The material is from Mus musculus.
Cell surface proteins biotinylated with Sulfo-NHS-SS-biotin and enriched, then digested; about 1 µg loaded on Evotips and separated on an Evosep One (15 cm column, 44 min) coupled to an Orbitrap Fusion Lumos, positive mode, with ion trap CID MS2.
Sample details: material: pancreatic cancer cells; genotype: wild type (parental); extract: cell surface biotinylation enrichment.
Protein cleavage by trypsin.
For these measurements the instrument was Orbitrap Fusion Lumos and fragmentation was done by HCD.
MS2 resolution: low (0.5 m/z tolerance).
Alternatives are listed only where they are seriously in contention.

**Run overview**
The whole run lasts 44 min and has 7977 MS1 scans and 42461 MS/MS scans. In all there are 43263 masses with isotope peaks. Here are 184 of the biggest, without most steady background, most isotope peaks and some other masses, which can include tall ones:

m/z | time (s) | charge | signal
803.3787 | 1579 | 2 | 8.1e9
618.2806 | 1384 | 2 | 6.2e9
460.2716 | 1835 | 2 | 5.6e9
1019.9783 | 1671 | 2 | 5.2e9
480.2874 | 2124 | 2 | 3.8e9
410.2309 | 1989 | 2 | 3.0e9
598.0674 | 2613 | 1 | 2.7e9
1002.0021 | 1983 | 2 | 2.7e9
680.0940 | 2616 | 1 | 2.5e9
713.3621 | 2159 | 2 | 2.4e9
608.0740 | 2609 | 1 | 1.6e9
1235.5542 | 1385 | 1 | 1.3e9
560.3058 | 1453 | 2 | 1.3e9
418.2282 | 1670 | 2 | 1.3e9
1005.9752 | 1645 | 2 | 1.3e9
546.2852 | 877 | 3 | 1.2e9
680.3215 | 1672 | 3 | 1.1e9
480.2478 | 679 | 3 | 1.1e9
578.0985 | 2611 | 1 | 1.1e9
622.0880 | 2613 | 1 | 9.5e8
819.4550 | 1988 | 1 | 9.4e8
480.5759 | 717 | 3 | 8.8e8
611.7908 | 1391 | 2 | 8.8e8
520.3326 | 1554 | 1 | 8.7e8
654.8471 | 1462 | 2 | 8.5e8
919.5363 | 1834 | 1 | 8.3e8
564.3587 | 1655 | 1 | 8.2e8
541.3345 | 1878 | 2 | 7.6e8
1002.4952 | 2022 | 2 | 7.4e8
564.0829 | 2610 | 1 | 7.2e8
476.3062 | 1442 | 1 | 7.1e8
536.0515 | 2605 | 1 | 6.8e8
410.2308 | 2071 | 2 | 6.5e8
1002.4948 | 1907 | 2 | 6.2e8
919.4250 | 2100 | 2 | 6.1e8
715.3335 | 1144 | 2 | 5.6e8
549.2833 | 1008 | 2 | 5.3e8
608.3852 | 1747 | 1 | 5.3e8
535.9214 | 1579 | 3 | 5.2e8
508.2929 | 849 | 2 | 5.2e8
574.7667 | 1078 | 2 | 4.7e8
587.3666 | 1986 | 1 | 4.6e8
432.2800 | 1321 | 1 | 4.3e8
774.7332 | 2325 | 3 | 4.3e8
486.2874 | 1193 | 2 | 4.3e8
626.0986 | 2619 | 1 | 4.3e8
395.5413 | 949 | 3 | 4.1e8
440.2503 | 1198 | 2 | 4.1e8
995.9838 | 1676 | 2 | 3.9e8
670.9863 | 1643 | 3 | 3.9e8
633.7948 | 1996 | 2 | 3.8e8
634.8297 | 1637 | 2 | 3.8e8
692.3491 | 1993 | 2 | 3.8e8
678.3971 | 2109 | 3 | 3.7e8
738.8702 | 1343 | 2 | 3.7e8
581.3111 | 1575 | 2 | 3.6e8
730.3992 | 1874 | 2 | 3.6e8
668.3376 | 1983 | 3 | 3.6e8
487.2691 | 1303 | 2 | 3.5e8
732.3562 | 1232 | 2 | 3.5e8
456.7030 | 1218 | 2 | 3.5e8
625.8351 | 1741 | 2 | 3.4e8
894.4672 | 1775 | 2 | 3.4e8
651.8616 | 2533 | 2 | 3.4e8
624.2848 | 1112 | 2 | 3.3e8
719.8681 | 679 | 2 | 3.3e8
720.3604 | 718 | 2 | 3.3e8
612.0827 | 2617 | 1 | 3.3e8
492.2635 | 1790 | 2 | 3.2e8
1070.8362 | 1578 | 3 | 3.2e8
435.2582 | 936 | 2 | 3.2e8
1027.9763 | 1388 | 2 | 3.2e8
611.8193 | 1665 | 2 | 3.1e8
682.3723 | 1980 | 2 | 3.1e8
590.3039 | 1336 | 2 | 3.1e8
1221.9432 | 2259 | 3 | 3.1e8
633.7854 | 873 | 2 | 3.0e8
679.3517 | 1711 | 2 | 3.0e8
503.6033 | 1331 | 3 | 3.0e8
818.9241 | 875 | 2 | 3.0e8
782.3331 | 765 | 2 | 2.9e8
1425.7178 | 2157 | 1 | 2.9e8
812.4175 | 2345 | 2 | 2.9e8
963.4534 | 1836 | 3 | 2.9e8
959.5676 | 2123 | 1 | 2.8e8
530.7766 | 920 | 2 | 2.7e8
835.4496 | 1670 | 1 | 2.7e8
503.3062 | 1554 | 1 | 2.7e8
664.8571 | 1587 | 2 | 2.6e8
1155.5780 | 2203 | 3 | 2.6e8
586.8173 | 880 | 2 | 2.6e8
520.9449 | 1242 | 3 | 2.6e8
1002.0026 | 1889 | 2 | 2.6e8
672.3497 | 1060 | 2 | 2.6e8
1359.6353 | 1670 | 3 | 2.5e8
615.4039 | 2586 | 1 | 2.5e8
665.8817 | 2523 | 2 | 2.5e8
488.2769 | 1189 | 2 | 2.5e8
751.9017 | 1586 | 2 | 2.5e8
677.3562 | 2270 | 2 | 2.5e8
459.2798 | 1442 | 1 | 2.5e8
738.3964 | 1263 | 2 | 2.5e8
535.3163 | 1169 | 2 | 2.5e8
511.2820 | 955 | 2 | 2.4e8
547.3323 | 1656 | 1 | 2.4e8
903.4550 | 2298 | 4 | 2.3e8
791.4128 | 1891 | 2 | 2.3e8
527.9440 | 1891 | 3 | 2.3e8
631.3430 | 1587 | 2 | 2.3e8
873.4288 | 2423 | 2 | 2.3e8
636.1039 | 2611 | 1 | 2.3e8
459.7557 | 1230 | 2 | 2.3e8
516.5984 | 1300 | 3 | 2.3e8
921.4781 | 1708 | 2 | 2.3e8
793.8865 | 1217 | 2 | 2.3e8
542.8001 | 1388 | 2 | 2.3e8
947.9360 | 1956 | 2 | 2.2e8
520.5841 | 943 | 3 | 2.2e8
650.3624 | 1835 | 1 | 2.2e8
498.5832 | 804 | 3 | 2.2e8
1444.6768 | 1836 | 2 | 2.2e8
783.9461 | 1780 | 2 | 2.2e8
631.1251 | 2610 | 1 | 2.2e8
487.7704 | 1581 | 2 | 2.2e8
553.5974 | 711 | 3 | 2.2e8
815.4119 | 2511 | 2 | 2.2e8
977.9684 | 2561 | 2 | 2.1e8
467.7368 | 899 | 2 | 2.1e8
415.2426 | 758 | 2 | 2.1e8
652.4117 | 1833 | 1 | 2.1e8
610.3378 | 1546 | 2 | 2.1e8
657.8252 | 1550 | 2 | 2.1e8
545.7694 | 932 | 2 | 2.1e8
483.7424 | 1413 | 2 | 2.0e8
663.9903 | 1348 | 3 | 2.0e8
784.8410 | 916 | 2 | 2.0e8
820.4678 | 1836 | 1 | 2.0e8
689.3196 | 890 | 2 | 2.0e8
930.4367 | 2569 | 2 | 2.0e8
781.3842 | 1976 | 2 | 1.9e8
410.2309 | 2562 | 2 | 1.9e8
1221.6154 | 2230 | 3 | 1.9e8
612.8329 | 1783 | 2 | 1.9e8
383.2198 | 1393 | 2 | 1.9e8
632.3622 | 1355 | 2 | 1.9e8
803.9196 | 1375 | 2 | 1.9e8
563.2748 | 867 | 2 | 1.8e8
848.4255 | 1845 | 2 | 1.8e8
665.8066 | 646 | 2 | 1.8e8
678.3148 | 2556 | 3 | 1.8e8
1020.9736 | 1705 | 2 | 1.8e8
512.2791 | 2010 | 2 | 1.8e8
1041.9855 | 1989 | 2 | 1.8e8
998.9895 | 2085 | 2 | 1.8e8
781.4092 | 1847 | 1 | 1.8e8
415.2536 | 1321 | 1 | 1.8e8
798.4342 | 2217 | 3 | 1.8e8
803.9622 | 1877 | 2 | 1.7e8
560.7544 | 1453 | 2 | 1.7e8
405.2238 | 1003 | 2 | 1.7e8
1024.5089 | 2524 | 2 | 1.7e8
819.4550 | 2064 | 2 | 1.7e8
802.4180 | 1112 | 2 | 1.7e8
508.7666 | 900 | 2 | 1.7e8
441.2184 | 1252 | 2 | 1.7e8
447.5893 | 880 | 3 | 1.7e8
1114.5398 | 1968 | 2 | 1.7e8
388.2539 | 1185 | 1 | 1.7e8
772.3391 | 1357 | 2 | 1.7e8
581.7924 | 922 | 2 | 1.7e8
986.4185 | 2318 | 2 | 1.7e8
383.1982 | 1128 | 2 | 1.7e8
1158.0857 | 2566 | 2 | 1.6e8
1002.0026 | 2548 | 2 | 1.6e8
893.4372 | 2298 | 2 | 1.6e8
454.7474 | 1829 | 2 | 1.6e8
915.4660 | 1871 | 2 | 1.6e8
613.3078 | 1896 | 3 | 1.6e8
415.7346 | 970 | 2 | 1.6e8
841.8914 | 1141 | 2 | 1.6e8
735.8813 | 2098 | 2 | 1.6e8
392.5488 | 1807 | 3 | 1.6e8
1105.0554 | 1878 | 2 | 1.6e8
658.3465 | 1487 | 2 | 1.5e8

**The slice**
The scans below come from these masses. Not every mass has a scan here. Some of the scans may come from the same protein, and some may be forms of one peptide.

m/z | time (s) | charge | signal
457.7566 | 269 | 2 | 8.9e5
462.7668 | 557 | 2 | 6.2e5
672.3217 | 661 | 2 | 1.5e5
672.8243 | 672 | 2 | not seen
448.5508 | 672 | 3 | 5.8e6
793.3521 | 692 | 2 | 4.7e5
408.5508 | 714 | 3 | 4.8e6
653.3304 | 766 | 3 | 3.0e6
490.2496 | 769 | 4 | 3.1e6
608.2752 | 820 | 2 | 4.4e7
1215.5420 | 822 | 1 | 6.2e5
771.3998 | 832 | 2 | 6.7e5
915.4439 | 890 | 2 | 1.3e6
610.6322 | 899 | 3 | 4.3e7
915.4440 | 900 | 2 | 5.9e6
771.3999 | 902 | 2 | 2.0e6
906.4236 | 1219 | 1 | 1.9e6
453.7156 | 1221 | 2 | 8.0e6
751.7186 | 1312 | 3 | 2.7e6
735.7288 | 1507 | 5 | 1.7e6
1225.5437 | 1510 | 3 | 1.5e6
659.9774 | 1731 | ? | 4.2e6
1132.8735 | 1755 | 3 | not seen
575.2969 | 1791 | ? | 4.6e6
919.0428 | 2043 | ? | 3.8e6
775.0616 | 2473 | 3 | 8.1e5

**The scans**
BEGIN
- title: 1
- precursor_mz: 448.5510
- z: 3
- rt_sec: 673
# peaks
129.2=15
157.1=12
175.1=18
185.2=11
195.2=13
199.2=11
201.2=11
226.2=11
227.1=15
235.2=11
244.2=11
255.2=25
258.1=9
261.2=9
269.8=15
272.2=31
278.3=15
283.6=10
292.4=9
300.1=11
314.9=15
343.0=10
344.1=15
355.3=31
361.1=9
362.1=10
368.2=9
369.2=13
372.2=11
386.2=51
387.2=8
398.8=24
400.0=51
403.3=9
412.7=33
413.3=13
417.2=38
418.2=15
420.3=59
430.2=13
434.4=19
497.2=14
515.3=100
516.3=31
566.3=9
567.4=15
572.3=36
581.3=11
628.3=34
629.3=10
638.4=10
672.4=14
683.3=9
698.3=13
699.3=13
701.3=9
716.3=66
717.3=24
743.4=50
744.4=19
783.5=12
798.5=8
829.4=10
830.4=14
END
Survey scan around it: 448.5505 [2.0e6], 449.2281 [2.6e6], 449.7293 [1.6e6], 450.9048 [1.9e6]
Assigned peaks: 175.1 y1+ +R | 272.2 y2+ +P | 386.2 y3+ +N | 515.3 y4+ +E | 628.3 y5+ +I | 314.9 y5++ | 743.4 y6+ +D | 372.2 y6++ | 830.4 y7+ +S | 417.2 b4+ | 716.3 b7+ +PSD | 829.4 b8+ +I | 157.1 y1-H2O+ | 255.2 y2-NH3+ | 368.2 y3-H2O+ | 369.2 y3-NH3+ | 698.3 b7-H2O+ | 261.2 a3+ | 497.2 b5-NH3+ or y4-H2O+ | 387.2 y3+ isotope | 418.2 b4+ isotope | 516.3 y4+ isotope | 629.3 y5+ isotope | 717.3 b7+ isotope | 744.4 y6+ isotope
Candidates:
* KGCQPSDIENPR - 99%
Protein: Integrin beta-1 (Itgb1, P09055)

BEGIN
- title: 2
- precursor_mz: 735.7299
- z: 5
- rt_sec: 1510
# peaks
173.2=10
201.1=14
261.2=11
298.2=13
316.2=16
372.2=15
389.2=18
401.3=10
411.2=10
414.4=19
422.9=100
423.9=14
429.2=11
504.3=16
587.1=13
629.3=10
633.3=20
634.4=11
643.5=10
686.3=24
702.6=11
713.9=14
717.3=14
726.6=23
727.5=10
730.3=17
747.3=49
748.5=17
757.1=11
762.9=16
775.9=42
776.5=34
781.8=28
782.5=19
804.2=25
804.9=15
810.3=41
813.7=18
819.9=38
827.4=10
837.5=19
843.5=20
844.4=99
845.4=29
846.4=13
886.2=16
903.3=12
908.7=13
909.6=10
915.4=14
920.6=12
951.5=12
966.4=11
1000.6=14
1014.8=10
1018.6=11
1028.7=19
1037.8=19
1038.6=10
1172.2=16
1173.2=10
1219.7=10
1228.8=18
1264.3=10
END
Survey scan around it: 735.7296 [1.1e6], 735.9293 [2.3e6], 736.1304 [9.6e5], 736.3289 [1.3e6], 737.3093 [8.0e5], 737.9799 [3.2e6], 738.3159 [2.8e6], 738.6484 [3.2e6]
Assigned peaks: 261.2 y3+ +GGK | 389.2 y4+ +Q | 504.3 y5+ +D | 633.3 y6+ +E | 747.3 y7+ +N | 844.4 y8+ +P | 422.9 y8++ | 915.4 y9+ +A | 201.1 b2+ +EA | 316.2 b3+ +D | 429.2 b4+ +L | 629.3 b6+ +VT | 730.3 b7+ +T | 1037.8 b19++ | 1172.2 b22++ +PDG | 1228.8 b23++ +L | 1264.3 b24++ +A | 372.2 y4-NH3+ | 827.4 y8-NH3+ | 298.2 b3-H2O+ | 411.2 b4-H2O+ | 1219.7 b23-H2O++ | 173.2 a2+ | 748.5 y7+ isotope | 845.4 y8+ isotope
Candidates:
* EADLVTTHELGHNFGAEHDPDGLAECAPNEDQGGK at M+1 - 98%
Protein: Disintegrin and metalloproteinase domain-containing protein 17 (Adam17, Q9Z0F8)

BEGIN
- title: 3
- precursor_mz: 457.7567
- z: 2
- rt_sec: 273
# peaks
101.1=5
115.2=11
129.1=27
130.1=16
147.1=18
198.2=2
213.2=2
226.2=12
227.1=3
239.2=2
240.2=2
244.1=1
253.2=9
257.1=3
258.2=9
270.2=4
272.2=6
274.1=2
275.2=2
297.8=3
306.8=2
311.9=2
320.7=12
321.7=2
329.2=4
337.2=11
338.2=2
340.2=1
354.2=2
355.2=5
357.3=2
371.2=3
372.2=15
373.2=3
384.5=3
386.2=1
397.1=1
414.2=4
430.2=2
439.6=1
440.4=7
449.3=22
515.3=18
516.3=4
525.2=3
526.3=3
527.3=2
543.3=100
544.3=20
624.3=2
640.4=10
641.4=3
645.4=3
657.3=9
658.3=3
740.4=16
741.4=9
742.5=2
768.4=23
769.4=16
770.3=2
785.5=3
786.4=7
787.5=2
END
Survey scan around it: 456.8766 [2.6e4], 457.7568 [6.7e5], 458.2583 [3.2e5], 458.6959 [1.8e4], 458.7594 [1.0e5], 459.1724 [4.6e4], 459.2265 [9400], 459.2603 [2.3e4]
Assigned peaks: 147.1 y1+ +K | 275.2 y2+ +Q | 372.2 y3+ +P | 645.4 y6+ +SGE | 270.2 b2+ +LR | 357.3 b3+ +S | 414.2 b4+ +G | 543.3 b5+ +E | 640.4 b6+ +P | 320.7 b6++ | 768.4 b7+ +Q | 129.1 y1-H2O+ | 257.1 y2-H2O+ | 258.2 y2-NH3+ | 354.2 y3-H2O+ | 355.2 y3-NH3+ | 253.2 b2-NH3+ | 340.2 b3-NH3+ | 525.2 b5-H2O+ | 526.3 b5-NH3+ | 329.2 a3+ | 515.3 a5+ | 740.4 a7+ | 373.2 y3+ isotope | 544.3 b5+ isotope | 641.4 b6+ isotope
Candidates:
* LRSGEPQK - 98%
Protein: Integrin beta-1 (Itgb1, P09055)

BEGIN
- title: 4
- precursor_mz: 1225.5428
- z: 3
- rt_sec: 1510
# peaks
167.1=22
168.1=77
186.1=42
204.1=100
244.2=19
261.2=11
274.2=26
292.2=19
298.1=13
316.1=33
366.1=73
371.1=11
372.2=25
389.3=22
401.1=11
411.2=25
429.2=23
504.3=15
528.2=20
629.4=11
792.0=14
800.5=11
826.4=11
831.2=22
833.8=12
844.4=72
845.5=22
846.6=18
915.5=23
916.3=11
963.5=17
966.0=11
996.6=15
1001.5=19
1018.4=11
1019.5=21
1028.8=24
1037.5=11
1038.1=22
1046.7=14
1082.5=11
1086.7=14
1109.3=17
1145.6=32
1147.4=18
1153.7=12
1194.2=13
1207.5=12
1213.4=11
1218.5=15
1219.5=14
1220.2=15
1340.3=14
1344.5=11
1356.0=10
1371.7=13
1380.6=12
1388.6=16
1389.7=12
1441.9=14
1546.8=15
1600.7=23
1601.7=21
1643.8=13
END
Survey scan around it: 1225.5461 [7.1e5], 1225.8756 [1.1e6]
Assigned peaks: 204.1 y2+ +GK | 261.2 y3+ +G | 389.3 y4+ +Q | 504.3 y5+ +D | 844.4 y8+ +PNE | 915.5 y9+ +A | 1018.4 y10+ +C | 1147.4 y11+ +E | 1218.5 y12+ +A | 1388.6 y14+ +GL | 1600.7 y16+ +PD | 1082.5 y31+++ | 316.1 b3+ +EAD | 429.2 b4+ +L | 528.2 b5+ +V | 629.4 b6+ +T | 366.1 b7++ +T | 996.6 b9+ +HE | 1037.5 b19++ | 1380.6 b26++ | 186.1 y2-H2O+ | 244.2 y3-NH3+ | 371.1 y4-H2O+ | 372.2 y4-NH3+ | 826.4 y8-H2O+ | 1001.5 y10-NH3+ | 298.1 b3-H2O+ | 411.2 b4-H2O+ | 1546.8 b14-H2O+ | 845.5 y8+ isotope | 916.3 y9+ isotope | 1219.5 y12+ isotope | 1389.7 y14+ isotope | 1601.7 y16+ isotope
Candidates:
* EADLVTTHELGHNFGAEHDPDGLAECAPNEDQGGK at M+1 - 95%
Protein: Disintegrin and metalloproteinase domain-containing protein 17 (Adam17, Q9Z0F8)

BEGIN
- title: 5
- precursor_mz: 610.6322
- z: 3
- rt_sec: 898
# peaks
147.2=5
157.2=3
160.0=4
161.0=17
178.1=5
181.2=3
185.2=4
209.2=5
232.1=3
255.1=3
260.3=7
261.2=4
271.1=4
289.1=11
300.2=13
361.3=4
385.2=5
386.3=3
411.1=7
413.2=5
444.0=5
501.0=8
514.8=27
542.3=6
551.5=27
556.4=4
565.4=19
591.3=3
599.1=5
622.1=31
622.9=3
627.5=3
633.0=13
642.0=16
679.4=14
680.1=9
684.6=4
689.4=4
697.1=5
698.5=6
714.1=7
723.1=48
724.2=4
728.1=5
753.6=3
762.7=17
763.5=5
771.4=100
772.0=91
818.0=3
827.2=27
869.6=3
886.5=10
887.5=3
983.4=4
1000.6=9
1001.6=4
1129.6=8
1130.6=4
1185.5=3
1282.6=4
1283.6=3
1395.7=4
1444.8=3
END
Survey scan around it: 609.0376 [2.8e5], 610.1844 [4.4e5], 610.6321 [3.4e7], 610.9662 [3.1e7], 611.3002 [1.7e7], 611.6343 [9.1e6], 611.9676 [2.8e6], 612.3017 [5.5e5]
Assigned peaks: 147.2 y1+ +K | 260.3 y2+ +I | 361.3 y3+ +T | 181.2 y3++ | 886.5 y8+ | 444.0 y8++ | 1000.6 y9+ +N | 501.0 y9++ | 1129.6 y10+ +E | 565.4 y10++ | 622.1 y11++ +I | 679.4 y12++ +D | 1444.8 y13+ +S | 723.1 y13++ | 771.4 y14++ +P | 514.8 y14+++ | 161.0 b2+ +GC | 289.1 b3+ +Q | 762.7 y14-H2O++ | 827.2 y15-NH3++ | 551.5 y15-H2O+++ | 271.1 b3-H2O+ | 887.5 y8+ isotope | 1001.6 y9+ isotope | 1130.6 y10+ isotope
Candidates:
* GCQPSDIENPRGSQTIK - 99%
Protein: Integrin beta-1 (Itgb1, P09055)

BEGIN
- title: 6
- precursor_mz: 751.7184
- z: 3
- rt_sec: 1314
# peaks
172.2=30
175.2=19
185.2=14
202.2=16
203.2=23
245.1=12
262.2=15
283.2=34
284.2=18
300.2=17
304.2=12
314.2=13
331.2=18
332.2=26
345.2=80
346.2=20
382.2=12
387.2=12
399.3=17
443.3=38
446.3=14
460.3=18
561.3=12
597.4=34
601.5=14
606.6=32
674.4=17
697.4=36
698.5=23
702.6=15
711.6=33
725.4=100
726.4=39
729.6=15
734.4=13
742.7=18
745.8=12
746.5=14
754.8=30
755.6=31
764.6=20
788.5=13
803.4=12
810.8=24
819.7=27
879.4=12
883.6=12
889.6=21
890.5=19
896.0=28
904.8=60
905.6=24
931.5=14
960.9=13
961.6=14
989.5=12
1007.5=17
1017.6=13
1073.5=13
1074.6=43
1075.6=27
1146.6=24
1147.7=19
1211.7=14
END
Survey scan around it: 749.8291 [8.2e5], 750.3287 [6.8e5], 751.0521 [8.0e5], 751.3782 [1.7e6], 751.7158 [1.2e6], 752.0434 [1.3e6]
Assigned peaks: 345.2 y3+ +VVK | 446.3 y4+ +T | 561.3 y5+ +D | 674.4 y6+ +L | 803.4 y7+ +E | 931.5 y8+ +Q | 443.3 b5+ | 725.4 b8+ +PGQ | 879.4 b10+ +PG | 1007.5 b11+ +Q | 904.8 b18++ | 989.5 b11-H2O+ | 314.2 a4+ | 597.4 b7+ or b13++ | 745.8 p-H2O+++ | 726.4 b8+ isotope
Candidates:
* RGAGTPGQPGQVSQ(deam)QELDTVVK - 65%
* RGAGTPGQPGQVSQQELDTVVK at M+1 - 10%
* RGAGTPGQPGQVSQQ(deam)ELDTVVK - 10%
* RGAGTPGQPGQ(deam)VSQQELDTVVK - 5%
Protein: Protein ERGIC-53 (Lman1, Q9D0F3)

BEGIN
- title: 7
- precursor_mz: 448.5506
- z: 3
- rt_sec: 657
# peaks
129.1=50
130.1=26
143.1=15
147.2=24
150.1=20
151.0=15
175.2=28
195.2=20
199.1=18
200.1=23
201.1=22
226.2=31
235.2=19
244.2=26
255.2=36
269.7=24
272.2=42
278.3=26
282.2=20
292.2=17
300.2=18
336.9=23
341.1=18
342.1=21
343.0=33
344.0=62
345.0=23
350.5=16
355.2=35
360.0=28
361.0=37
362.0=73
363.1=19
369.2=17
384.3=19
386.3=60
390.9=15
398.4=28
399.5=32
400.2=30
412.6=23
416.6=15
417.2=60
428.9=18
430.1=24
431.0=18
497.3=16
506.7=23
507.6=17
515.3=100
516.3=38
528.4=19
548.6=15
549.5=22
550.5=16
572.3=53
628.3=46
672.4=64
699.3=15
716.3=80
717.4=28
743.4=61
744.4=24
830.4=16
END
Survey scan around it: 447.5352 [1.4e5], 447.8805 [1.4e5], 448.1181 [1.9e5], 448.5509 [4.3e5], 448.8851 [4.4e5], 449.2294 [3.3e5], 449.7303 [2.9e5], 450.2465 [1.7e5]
The same precursor as scan 1 and at about the same time. The peaks in common include that scan's b7+, y1+, y2+, y3+, y4+, y5+, y6+ and y7+.
Assigned peaks: 175.2 y1+ +R | 272.2 y2+ +P | 386.3 y3+ +N | 515.3 y4+ +E | 628.3 y5+ +I | 743.4 y6+ +D | 830.4 y7+ +S | 417.2 b4+ | 716.3 b7+ +PSD | 369.2 y3-NH3+ | 400.2 b4-NH3+ | 497.3 b5-NH3+ or y4-H2O+ | 516.3 y4+ isotope | 717.4 b7+ isotope | 744.4 y6+ isotope
Candidates:
* KGCQPSDIENPR - 99%
Protein: Integrin beta-1 (Itgb1, P09055)

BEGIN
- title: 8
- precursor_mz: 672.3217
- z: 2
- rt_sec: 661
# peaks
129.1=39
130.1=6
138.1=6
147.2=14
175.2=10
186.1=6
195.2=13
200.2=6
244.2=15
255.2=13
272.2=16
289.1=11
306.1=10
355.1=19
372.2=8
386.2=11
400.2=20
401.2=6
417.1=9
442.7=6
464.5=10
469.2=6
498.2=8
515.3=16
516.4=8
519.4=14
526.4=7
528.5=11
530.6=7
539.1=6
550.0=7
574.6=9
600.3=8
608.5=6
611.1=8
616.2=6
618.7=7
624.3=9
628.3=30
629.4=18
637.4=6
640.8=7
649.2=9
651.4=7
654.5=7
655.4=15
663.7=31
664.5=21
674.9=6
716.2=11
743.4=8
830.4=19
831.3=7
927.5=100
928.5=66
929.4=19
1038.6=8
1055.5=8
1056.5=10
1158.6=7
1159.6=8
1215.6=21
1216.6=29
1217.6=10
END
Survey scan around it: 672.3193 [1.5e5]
Same neutral mass as scan 7, at another charge and at about the same time. The peaks in common include scan 7's b7+, y1+, y2+, y3+, y4+, y5+, y6+ and y7+.
Assigned peaks: 175.2 y1+ +R | 272.2 y2+ +P | 386.2 y3+ +N | 515.3 y4+ +E | 628.3 y5+ +I | 743.4 y6+ +D | 372.2 y6++ | 830.4 y7+ +S | 927.5 y8+ +P | 464.5 y8++ | 1055.5 y9+ +Q | 528.5 y9++ | 1158.6 y10+ +C | 1215.6 y11+ +G | 608.5 y11++ | 186.1 b2+ +KG | 289.1 b3+ +C | 417.1 b4+ +Q | 716.2 b7+ +PSD | 255.2 y2-NH3+ | 498.2 y4-NH3+ | 1038.6 y9-NH3+ | 519.4 y9-H2O++ | 400.2 b4-NH3+ | 663.7 p-H2O++ | 401.2 b4-NH3+ isotope | 831.3 y7+ isotope | 928.5 y8+ isotope
Candidates:
* KGCQPSDIENPR - 99%
Protein: Integrin beta-1 (Itgb1, P09055)

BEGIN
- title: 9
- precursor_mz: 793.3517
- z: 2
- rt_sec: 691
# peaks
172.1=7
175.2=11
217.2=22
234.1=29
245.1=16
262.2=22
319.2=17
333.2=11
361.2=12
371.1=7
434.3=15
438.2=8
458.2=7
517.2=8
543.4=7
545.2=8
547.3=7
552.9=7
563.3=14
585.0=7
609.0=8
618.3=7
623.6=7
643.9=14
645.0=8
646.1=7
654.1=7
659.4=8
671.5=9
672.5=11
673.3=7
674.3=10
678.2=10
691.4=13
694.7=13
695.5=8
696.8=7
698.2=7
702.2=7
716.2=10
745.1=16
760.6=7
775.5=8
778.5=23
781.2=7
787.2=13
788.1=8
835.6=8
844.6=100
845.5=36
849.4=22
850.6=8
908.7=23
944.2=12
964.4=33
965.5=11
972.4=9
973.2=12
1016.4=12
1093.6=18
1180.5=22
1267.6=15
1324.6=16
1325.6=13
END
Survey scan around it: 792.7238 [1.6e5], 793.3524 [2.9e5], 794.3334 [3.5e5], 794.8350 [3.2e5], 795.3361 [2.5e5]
Assigned peaks: 333.2 y3+ +VSK | 434.3 y4+ +T | 563.3 y5+ +E | 691.4 y6+ +Q | 778.5 y7+ +S | 849.4 y8+ +A | 964.4 y9+ +D | 1093.6 y10+ +E | 547.3 y10++ | 1180.5 y11+ +S | 1267.6 y12+ +S | 1324.6 y13+ +G | 262.2 b2+ +FN | 319.2 b3+ +G | 217.2 y2-NH3+ | 674.3 y6-NH3+ | 760.6 y7-H2O+ | 245.1 b2-NH3+ | 234.1 a2+ or y2+ | 965.5 y9+ isotope | 1325.6 y13+ isotope
Candidates:
* FNGSSEDASQETVSK - 99%
Protein: DNA replication licensing factor MCM6 (Mcm6, P97311)

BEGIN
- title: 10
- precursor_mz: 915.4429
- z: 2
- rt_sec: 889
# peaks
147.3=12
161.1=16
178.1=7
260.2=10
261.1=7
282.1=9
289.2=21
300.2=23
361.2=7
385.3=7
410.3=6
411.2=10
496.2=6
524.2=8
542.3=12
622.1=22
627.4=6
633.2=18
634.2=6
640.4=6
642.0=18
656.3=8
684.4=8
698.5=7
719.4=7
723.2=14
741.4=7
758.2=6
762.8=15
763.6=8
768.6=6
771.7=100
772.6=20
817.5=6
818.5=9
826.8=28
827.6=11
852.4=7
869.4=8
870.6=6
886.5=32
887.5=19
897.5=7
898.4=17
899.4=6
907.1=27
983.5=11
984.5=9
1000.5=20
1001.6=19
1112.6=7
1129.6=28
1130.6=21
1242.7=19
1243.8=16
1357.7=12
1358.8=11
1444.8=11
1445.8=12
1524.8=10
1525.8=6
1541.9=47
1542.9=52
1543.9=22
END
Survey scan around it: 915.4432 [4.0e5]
Same neutral mass as scan 5, in a different charge state and at about the same time. Shared peaks include scan 5's y3+, y8+, y9+, y10+, y11++, y13+, y13++ and y14++.
Assigned peaks: 147.3 y1+ +K | 260.2 y2+ +I | 361.2 y3+ +T | 886.5 y8+ | 1000.5 y9+ +N | 1129.6 y10+ +E | 1242.7 y11+ +I | 622.1 y11++ | 1357.7 y12+ +D | 1444.8 y13+ +S | 723.2 y13++ | 1541.9 y14+ +P | 771.7 y14++ | 161.1 b2+ +GC | 289.2 b3+ +Q | 983.5 y9-NH3+ | 1112.6 y10-NH3+ | 1524.8 y14-NH3+ | 684.4 b7-NH3+ | 887.5 y8+ isotope | 1130.6 y10+ isotope | 1243.8 y11+ isotope | 1358.8 y12+ isotope | 1445.8 y13+ isotope | 1525.8 y14-NH3+ isotope | 1542.9 y14+ isotope
Candidates:
* GCQPSDIENPRGSQTIK - 99%
Protein: Integrin beta-1 (Itgb1, P09055)

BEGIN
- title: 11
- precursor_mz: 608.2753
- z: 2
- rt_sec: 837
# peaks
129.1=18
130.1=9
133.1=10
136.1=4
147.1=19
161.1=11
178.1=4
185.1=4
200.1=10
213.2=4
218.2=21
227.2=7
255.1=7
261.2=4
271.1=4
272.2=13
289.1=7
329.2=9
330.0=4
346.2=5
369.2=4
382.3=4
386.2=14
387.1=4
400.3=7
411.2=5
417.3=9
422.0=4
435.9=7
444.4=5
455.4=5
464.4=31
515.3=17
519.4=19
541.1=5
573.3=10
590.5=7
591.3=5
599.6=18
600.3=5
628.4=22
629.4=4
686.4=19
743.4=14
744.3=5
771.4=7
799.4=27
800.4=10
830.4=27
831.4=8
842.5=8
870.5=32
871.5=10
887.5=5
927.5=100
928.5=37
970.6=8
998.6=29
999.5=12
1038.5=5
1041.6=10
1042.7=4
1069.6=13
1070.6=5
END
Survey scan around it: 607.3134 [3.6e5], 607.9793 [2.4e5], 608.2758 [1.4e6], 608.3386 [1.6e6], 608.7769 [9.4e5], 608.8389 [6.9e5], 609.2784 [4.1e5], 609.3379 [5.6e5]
Relative to scan 8, this peptide measures about 128.09 Da lighter. The peaks in common include scan 8's y2+, y4+, y5+, y6+, y7+, y8+ and y8++. Moved by the same mass: that scan's b3+ to 161.1 (b2+ here), b4+ to 289.1 (b3+ here).
Assigned peaks: 272.2 y2+ +PR | 515.3 y4+ +EN | 628.4 y5+ +I | 743.4 y6+ +D | 830.4 y7+ +S | 927.5 y8+ +P | 464.4 y8++ | 161.1 b2+ +GC | 289.1 b3+ +Q | 255.1 y2-NH3+ | 1038.5 y9-NH3+ | 519.4 y9-H2O++ | 271.1 b3-H2O+ | 133.1 a2+ | 261.2 a3+ | 386.2 y3+ or b4+ | 629.4 y5+ isotope | 744.3 y6+ isotope | 831.4 y7+ isotope | 928.5 y8+ isotope
Candidates:
* GCQPSDIENPR - 99%
Protein: Integrin beta-1 (Itgb1, P09055)

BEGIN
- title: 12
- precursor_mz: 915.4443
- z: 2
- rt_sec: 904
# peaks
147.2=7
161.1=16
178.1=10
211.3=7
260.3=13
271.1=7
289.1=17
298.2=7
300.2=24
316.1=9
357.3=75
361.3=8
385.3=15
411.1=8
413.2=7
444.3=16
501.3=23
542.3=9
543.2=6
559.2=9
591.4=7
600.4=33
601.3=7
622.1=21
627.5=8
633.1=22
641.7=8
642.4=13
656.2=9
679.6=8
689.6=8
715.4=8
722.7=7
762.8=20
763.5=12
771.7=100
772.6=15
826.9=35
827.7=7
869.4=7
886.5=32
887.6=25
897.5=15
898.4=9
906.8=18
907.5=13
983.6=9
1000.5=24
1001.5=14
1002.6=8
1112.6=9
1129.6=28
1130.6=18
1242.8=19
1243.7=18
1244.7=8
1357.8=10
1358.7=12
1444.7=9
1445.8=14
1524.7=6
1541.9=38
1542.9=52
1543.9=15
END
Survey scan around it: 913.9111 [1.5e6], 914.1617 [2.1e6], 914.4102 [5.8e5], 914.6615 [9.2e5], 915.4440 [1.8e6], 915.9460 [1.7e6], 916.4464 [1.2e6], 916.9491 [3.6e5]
The same neutral mass as scan 5, at another charge and at about the same time. Recurring here: that scan's y3+, y8+, y9+, y10+, y11++, y12++, y13+ and y14++.
Assigned peaks: 147.2 y1+ +K | 260.3 y2+ +I | 361.3 y3+ +T | 886.5 y8+ | 1000.5 y9+ +N | 1129.6 y10+ +E | 1242.8 y11+ +I | 622.1 y11++ | 1357.8 y12+ +D | 679.6 y12++ | 1444.7 y13+ +S | 1541.9 y14+ +P | 771.7 y14++ | 161.1 b2+ +GC | 289.1 b3+ +Q | 869.4 y8-NH3+ | 983.6 y9-NH3+ | 1112.6 y10-NH3+ | 1524.7 y14-NH3+ | 271.1 b3-H2O+ | 906.8 p-H2O++ | 1001.5 y9+ isotope | 1130.6 y10+ isotope | 1243.7 y11+ isotope
Candidates:
* GCQPSDIENPRGSQTIK - 99%
Protein: Integrin beta-1 (Itgb1, P09055)

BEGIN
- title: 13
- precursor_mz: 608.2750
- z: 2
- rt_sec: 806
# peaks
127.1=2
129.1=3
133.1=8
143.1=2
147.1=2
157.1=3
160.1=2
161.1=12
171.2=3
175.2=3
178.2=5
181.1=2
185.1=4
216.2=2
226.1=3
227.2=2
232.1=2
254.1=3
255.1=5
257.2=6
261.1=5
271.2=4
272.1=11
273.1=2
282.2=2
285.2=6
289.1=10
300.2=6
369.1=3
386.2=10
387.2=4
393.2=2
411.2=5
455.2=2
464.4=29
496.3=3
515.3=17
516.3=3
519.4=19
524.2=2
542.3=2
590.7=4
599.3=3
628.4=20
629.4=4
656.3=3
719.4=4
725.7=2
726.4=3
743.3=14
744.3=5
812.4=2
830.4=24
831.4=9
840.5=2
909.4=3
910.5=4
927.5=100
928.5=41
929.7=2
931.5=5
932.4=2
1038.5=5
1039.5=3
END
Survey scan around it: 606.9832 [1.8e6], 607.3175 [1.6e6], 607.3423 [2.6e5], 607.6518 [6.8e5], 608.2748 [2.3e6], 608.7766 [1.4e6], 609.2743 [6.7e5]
The same precursor as scan 11. Recurring here: that scan's b2+, b3+, y2+, y4+, y5+, y6+, y8+ and y8++.
Assigned peaks: 175.2 y1+ +R | 272.1 y2+ +P | 515.3 y4+ +EN | 628.4 y5+ +I | 743.3 y6+ +D | 927.5 y8+ +PS | 464.4 y8++ | 161.1 b2+ +GC | 289.1 b3+ +Q | 157.1 y1-H2O+ | 254.1 y2-H2O+ | 255.1 y2-NH3+ | 726.4 y6-NH3+ | 909.4 y8-H2O+ | 910.5 y8-NH3+ | 1038.5 y9-NH3+ | 519.4 y9-H2O++ | 143.1 b2-H2O+ | 271.2 b3-H2O+ | 369.1 b4-NH3+ | 455.2 b5-H2O+ | 133.1 a2+ | 261.1 a3+ | 386.2 y3+ or b4+ | 830.4 y7+ or b8+ | 599.3 p-H2O++ | 516.3 y4+ isotope | 629.4 y5+ isotope | 744.3 y6+ isotope | 928.5 y8+ isotope | 1039.5 y9-NH3+ isotope
Candidates:
* GCQPSDIENPR - 99%
Protein: Integrin beta-1 (Itgb1, P09055)

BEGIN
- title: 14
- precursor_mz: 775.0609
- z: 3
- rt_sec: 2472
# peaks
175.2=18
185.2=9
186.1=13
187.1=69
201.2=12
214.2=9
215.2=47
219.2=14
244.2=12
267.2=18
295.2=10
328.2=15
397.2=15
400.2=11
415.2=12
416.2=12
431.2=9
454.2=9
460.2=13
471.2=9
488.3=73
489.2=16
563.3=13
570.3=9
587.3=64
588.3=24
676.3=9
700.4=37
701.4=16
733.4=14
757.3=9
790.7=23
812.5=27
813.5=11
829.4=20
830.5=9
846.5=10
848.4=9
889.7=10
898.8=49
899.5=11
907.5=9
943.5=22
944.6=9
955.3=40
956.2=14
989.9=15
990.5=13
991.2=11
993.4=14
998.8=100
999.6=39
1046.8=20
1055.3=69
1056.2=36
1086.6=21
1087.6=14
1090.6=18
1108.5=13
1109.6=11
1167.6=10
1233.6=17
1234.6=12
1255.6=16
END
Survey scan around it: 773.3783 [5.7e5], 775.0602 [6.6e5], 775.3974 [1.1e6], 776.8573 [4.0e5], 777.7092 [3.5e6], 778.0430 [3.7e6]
Assigned peaks: 175.2 y1+ +R | 431.2 y3+ +QQ | 488.3 y4+ +G | 587.3 y5+ +V | 700.4 y6+ +L | 829.4 y7+ +E | 943.5 y8+ +N | 1090.6 y9+ +F | 790.7 y13++ | 898.8 y15++ +TD | 955.3 y16++ +L | 998.8 y17++ +S | 1055.3 y18++ +L | 215.2 b2+ +N(deam)V | 328.2 b3+ +L | 415.2 b4+ +S | 1086.6 b10+ | 1233.6 b11+ +F | 812.5 b14++ +FNE | 570.3 y5-NH3+ | 397.2 b4-H2O+ | 187.1 a2+ | 489.2 y4+ isotope | 588.3 y5+ isotope | 701.4 y6+ isotope | 830.5 y7+ isotope | 944.6 y8+ isotope | 1087.6 b10+ isotope | 1234.6 b11+ isotope
Candidates:
* N(deam)VLSLTDRGEFFNELVGQQR - 95%
Protein: Integrin beta-1 (Itgb1, P09055)

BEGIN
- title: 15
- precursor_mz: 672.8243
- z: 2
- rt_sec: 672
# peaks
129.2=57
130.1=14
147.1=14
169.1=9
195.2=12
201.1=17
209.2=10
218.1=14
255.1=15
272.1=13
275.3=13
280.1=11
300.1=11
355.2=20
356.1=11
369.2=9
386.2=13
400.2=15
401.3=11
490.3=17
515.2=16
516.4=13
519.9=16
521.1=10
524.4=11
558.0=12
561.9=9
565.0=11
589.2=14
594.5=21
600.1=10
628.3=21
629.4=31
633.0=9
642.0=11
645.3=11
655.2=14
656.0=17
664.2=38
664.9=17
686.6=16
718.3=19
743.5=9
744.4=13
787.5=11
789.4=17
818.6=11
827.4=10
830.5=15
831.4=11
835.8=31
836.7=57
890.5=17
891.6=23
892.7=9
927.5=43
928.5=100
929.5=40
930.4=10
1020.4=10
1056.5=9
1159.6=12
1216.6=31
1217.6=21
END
Assigned peaks: 386.2 y3+ +NPR | 515.2 y4+ +E | 628.3 y5+ +I | 743.5 y6+ +D | 830.5 y7+ +S | 927.5 y8+ +P | 255.1 y2-NH3+ | 369.2 y3-NH3+ | 169.1 b2-NH3+ | 400.2 b4-NH3+ | 272.1 y2+ or b3-NH3+ | 664.2 p-NH3++
Candidates:
* KGCQPSDIENPR at M+1 - 90%
* KGCQ(deam)PSDIENPR - 5%
Protein: Integrin beta-1 (Itgb1, P09055)

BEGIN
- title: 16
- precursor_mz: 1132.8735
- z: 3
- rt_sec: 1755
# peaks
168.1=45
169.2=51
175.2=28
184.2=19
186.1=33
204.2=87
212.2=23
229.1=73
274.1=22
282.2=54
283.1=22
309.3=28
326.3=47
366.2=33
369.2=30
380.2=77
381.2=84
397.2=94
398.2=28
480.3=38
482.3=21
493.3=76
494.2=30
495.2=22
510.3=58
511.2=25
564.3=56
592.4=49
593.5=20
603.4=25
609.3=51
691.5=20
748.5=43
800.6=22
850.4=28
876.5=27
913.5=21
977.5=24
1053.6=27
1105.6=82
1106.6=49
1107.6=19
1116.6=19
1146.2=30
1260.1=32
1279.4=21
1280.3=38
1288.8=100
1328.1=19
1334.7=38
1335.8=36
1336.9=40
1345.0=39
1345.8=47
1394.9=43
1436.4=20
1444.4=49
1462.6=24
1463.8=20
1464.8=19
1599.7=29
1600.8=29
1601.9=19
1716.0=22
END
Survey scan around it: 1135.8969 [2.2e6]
Assigned peaks: 175.2 y1+ +R | 493.3 y4+ +SCQ | 564.3 y5+ +A | 748.5 y7+ +AL | 876.5 y8+ +Q | 977.5 y9+ +T | 1105.6 y11+ +GA | 1334.7 y13+ +ND | 1462.6 y14+ +Q | 1599.7 y15+ +H | 800.6 y15++ | 1260.1 y23++ | 1288.8 y24++ +G | 1345.0 y25++ +I | 1394.9 y26++ +V | 1444.4 y27++ +V | 229.1 b2+ +NN | 326.3 b3+ +P | 397.2 b4+ +A | 510.3 b5+ +I | 609.3 b6+ +V | 380.2 b4-NH3+ | 592.4 b6-NH3+ | 691.5 b7-NH3+ | 482.3 a5+ | 398.2 b4+ isotope | 494.2 y4+ isotope | 511.2 b5+ isotope | 593.5 b6-NH3+ isotope | 1106.6 y11+ isotope | 1335.8 y13+ isotope | 1463.8 y14+ isotope | 1600.8 y15+ isotope
Candidates:
* NNPAIVVIGNN(deam)GQINYDHQNDGATQALASCQR - 30%
* NNPAIVVIGNNGQIN(deam)YDHQNDGATQALASCQR - 25%
* NNPAIVVIGNNGQINYDHQ(deam)NDGATQALASCQR - 15%
* NNPAIVVIGNNGQINYDHQN(deam)DGATQALASCQR - 15%
Protein: Protein ERGIC-53 (Lman1, Q9D0F3)

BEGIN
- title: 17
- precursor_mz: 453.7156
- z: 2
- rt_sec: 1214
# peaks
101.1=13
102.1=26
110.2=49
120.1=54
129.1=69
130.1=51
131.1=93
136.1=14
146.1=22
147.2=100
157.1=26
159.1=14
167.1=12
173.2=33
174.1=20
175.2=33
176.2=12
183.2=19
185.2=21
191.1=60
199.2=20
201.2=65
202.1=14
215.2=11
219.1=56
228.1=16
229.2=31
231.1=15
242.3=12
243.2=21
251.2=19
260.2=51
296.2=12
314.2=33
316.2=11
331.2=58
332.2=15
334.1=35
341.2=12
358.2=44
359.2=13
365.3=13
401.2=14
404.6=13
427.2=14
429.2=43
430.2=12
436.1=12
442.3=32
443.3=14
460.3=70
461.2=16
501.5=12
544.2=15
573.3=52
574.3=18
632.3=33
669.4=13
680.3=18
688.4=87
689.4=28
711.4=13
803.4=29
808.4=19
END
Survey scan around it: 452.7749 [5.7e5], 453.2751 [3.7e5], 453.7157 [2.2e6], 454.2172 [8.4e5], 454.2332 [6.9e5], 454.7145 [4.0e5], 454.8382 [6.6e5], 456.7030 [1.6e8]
Assigned peaks: 147.2 y1+ +K | 260.2 y2+ +L | 331.2 y3+ +A | 460.3 y4+ +E | 573.3 y5+ +L | 688.4 y6+ +D | 803.4 y7+ +D | 219.1 b2+ +CD | 334.1 b3+ +D | 129.1 y1-H2O+ | 242.3 y2-H2O+ | 243.2 y2-NH3+ | 191.1 a2+ | 461.2 y4+ isotope | 574.3 y5+ isotope | 689.4 y6+ isotope
Candidates:
* CDDLEALK - 99%
Protein: Integrin beta-1 (Itgb1, P09055)

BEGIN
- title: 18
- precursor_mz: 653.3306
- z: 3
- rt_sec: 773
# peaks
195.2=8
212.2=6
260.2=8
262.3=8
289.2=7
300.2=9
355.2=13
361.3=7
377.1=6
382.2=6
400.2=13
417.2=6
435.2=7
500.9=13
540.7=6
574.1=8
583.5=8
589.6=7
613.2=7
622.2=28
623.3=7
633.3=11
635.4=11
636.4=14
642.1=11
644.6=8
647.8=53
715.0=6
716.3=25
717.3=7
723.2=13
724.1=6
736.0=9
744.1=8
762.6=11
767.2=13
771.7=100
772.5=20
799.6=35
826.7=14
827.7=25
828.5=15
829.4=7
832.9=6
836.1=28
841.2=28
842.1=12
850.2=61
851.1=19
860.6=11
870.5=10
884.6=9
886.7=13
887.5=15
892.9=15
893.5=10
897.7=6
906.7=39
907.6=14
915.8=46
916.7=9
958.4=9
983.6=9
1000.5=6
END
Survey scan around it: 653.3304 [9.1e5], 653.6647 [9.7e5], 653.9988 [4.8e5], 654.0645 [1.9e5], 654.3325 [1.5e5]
Relative to scan 5, this peptide measures about 128.10 Da heavier. Recurring here: scan 5's y2+, y3+, y9+, y9++, y11++, y13++ and y14++. Moved by the same mass: scan 5's b2+ to 289.2 (b3+ here), b3+ to 417.2 (b4+ here).
Assigned peaks: 260.2 y2+ +IK | 361.3 y3+ +T | 633.3 y6+ +GSQ | 1000.5 y9+ +NPR | 500.9 y9++ | 622.2 y11++ +IE | 723.2 y13++ +SD | 771.7 y14++ +P | 915.8 y17++ +GCQ | 289.2 b3+ +KGC | 417.2 b4+ +Q | 716.3 b7+ +PSD | 958.4 b9+ +IE | 799.6 b15++ | 850.2 b16++ +T | 906.7 b17++ +I | 400.2 b4-NH3+ | 886.7 y8+ or y16++ | 717.3 b7+ isotope
Candidates:
* KGCQPSDIENPRGSQTIK - 99%
Protein: Integrin beta-1 (Itgb1, P09055)

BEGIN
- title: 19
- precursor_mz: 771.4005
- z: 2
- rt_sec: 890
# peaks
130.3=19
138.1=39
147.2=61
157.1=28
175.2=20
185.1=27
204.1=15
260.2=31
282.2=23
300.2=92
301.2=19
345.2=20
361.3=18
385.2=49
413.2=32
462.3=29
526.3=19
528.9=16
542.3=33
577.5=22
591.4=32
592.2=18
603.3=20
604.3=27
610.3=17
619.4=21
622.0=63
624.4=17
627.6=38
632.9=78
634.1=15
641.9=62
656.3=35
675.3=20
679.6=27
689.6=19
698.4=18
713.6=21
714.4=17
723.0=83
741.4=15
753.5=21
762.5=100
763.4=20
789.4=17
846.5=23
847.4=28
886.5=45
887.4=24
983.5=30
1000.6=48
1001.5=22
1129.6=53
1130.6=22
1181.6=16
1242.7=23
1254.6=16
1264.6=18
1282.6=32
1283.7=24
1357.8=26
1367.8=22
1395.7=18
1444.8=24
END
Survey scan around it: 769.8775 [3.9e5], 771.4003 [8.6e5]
Compared with scan 10, the neutral mass is about 288.08 Da lighter. Shared peaks include that scan's y8+, y9+, y10+, y11+, y11++, y12+, y13+ and y13++.
Assigned peaks: 147.2 y1+ +K | 260.2 y2+ +I | 361.3 y3+ +T | 789.4 y7+ | 886.5 y8+ +P | 1000.6 y9+ +N | 1129.6 y10+ +E | 1242.7 y11+ +I | 622.0 y11++ | 1357.8 y12+ +D | 679.6 y12++ | 1444.8 y13+ +S | 723.0 y13++ | 185.1 b2+ +PS | 300.2 b3+ +D | 413.2 b4+ +I | 542.3 b5+ +E | 656.3 b6+ +N | 753.5 b7+ +P | 1181.6 b11+ | 591.4 b11++ | 1282.6 b12+ +T | 641.9 b12++ | 1395.7 b13+ +I | 698.4 b13++ | 983.5 y9-NH3+ | 282.2 b3-H2O+ | 1264.6 b12-H2O+ | 157.1 a2+ | 385.2 a4+ | 1254.6 a12+ | 762.5 p-H2O++ | 887.4 y8+ isotope | 1001.5 y9+ isotope | 1130.6 y10+ isotope | 1283.7 b12+ isotope
Candidates:
* PSDIENPRGSQTIK - 99%
Protein: Integrin beta-1 (Itgb1, P09055)

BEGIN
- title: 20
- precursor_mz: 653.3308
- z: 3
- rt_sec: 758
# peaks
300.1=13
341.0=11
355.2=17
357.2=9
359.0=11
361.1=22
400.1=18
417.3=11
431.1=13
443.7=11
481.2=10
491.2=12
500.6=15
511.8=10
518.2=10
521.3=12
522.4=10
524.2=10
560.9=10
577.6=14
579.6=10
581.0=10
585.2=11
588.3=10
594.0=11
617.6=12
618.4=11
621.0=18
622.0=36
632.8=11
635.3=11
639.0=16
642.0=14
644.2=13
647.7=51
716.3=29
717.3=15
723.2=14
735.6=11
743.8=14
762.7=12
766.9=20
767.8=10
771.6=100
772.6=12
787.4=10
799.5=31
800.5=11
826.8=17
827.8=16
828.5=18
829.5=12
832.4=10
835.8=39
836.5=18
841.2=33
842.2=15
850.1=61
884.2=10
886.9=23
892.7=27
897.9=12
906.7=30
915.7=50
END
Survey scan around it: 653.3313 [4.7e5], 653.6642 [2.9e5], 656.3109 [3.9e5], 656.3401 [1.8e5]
Same precursor as scan 18 and at about the same time. Shared peaks include scan 18's b7+, b15++, b16++, y3+, y11++, y13++, y14++ and y17++.
Assigned peaks: 361.1 y3+ +TIK | 622.0 y11++ | 723.2 y13++ +SD | 771.6 y14++ +P | 835.8 y15++ +Q | 886.9 y16++ +C | 915.7 y17++ +G | 417.3 b4+ | 716.3 b7+ +PSD | 585.2 b11++ | 735.6 b14++ +RGS | 799.5 b15++ +Q | 850.1 b16++ +T | 841.2 b16-H2O++ | 906.7 b17++ or y17-H2O++ | 647.7 p-H2O+++ | 717.3 b7+ isotope
Candidates:
* KGCQPSDIENPRGSQTIK - 99%
Protein: Integrin beta-1 (Itgb1, P09055)

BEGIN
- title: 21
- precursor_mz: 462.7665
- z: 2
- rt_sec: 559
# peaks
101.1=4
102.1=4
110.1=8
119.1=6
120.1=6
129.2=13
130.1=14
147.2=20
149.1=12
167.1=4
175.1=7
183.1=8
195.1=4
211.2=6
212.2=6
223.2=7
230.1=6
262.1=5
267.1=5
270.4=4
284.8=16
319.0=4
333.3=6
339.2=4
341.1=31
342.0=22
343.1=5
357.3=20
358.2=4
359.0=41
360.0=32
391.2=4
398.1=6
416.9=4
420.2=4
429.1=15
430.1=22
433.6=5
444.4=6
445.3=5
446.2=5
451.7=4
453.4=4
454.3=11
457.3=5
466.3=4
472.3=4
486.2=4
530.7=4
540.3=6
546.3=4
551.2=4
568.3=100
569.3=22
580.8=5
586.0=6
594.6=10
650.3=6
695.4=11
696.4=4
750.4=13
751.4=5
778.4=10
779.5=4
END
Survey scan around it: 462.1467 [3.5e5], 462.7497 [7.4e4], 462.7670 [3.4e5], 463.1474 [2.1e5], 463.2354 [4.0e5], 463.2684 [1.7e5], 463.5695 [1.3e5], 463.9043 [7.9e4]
Assigned peaks: 147.2 y1+ +K | 778.4 b7+ | 130.1 y1-NH3+ | 211.2 b2-NH3+ | 540.3 a5+ | 129.2 a1+ or y1-H2O+ | 284.8 y5++ or b5++ | 357.3 y3+ or b3+ | 568.3 y5+ or b5+ | 750.4 y7-H2O+ or a7+ | 779.5 b7+ isotope
Candidates:
* RAEPNPLK - 98%
Protein: Disintegrin and metalloproteinase domain-containing protein 17 (Adam17, Q9Z0F8)

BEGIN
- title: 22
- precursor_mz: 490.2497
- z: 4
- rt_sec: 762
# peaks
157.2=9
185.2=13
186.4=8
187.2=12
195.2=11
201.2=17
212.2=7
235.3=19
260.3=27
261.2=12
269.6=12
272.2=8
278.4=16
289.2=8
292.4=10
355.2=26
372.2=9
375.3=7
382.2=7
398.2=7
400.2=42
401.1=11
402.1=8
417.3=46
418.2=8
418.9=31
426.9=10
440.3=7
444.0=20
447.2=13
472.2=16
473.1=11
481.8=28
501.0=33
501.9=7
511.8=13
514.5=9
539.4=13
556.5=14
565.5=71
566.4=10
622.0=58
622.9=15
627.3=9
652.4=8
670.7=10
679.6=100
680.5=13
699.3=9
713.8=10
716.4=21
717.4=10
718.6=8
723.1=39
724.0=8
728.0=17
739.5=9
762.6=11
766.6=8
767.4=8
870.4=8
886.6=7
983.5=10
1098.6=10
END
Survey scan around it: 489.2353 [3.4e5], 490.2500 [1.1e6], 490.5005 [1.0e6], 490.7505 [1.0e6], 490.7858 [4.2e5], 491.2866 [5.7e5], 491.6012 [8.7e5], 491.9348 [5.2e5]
Same neutral mass as scan 18, in a different charge state and at about the same time. Recurring here: that scan's b3+, b4+, b7+, y2+, y9++, y11++ and y13++.
Assigned peaks: 260.3 y2+ +IK | 886.6 y8+ | 444.0 y8++ | 501.0 y9++ +N | 565.5 y10++ +E | 622.0 y11++ +I | 679.6 y12++ +D | 723.1 y13++ +S | 289.2 b3+ +KGC | 417.3 b4+ +Q | 716.4 b7+ +PSD | 272.2 b3-NH3+ | 400.2 b4-NH3+ | 699.3 b7-NH3+ | 401.1 b4-NH3+ isotope | 418.2 b4+ isotope | 717.4 b7+ isotope
Candidates:
* KGCQPSDIENPRGSQTIK - 99%
Protein: Integrin beta-1 (Itgb1, P09055)

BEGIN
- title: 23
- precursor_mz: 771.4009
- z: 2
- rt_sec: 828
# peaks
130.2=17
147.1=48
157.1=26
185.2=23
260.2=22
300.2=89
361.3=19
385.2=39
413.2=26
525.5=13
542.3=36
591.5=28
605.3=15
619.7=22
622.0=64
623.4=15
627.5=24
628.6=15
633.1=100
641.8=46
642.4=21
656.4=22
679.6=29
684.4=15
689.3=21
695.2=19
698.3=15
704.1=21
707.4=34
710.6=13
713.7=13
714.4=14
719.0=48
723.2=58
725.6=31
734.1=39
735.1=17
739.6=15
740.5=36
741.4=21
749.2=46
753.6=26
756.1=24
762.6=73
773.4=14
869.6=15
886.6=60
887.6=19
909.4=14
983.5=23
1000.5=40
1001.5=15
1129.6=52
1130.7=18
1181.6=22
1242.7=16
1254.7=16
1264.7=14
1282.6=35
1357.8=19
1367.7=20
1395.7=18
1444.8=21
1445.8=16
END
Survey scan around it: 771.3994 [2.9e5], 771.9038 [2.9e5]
Same precursor as scan 19. Recurring here: scan 19's y9+, y10+, y11+, y11++, y12+, y12++, y13+ and y13++.
Assigned peaks: 147.1 y1+ +K | 260.2 y2+ +I | 361.3 y3+ +T | 886.6 y8+ | 1000.5 y9+ +N | 1129.6 y10+ +E | 1242.7 y11+ +I | 622.0 y11++ | 1357.8 y12+ +D | 679.6 y12++ | 1444.8 y13+ +S | 723.2 y13++ | 185.2 b2+ +PS | 300.2 b3+ +D | 413.2 b4+ +I | 542.3 b5+ +E | 656.4 b6+ +N | 909.4 b8+ +PR | 1181.6 b11+ +GSQ | 591.5 b11++ | 1282.6 b12+ +T | 641.8 b12++ | 1395.7 b13+ +I | 698.3 b13++ | 869.6 y8-NH3+ | 1264.7 b12-H2O+ | 157.1 a2+ | 385.2 a4+ | 1254.7 a12+ | 1367.7 a13+ | 762.6 p-H2O++ | 887.6 y8+ isotope | 1001.5 y9+ isotope | 1130.7 y10+ isotope | 1445.8 y13+ isotope
Candidates:
* PSDIENPRGSQTIK - 99%
Protein: Integrin beta-1 (Itgb1, P09055)

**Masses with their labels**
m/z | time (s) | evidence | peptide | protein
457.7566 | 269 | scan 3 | LRSGEPQK | Itgb1
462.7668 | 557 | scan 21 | RAEPNPLK | Adam17
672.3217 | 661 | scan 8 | KGCQPSDIENPR | Itgb1
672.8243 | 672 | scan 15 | KGCQPSDIENPR at M+1 | Itgb1
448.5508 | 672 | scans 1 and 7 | KGCQPSDIENPR | Itgb1
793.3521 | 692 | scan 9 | FNGSSEDASQETVSK | Mcm6
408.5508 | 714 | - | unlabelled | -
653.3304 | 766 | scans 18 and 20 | KGCQPSDIENPRGSQTIK | Itgb1
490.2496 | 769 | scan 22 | KGCQPSDIENPRGSQTIK | Itgb1
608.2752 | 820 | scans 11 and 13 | GCQPSDIENPR | Itgb1
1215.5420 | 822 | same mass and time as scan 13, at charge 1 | GCQPSDIENPR | Itgb1
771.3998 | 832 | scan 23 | PSDIENPRGSQTIK | Itgb1
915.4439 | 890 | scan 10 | GCQPSDIENPRGSQTIK | Itgb1
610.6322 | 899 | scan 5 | GCQPSDIENPRGSQTIK | Itgb1
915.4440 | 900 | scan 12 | GCQPSDIENPRGSQTIK | Itgb1
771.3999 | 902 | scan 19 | PSDIENPRGSQTIK | Itgb1
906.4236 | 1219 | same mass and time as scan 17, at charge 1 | CDDLEALK | Itgb1
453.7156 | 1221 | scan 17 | CDDLEALK | Itgb1
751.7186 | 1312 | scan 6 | RGAGTPGQPGQVSQ(deam)QELDTVVK (modification uncertain) | Lman1
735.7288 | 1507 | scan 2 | EADLVTTHELGHNFGAEHDPDGLAECAPNEDQGGK at M+1 | Adam17
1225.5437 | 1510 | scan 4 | EADLVTTHELGHNFGAEHDPDGLAECAPNEDQGGK at M+1 | Adam17
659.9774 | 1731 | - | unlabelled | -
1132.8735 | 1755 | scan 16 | NNPAIVVIGNN(deam)GQINYDHQNDGATQALASCQR (site uncertain) | Lman1
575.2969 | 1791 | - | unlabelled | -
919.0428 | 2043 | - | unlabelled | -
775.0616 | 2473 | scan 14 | N(deam)VLSLTDRGEFFNELVGQQR | Itgb1

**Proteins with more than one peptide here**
- Scans 1, 3, 5, 7, 8, 10, 11, 12, 13, 14, 15, 17, 18, 19, 20, 22 and 23: 8 peptides of Integrin beta-1 (Itgb1, P09055). These scans cover residues 64-71, 73-90, 123-130 and 221-240 of its 798 residues.
- Scans 2, 4 and 21: 2 peptides of Disintegrin and metalloproteinase domain-containing protein 17 (Adam17, Q9Z0F8). These scans cover residues 215-222 and 398-432 of its 827 residues.
- Scans 6 and 16: 2 peptides of Protein ERGIC-53 (Lman1, Q9D0F3). These scans cover residues 169-200 and 381-402 of its 517 residues.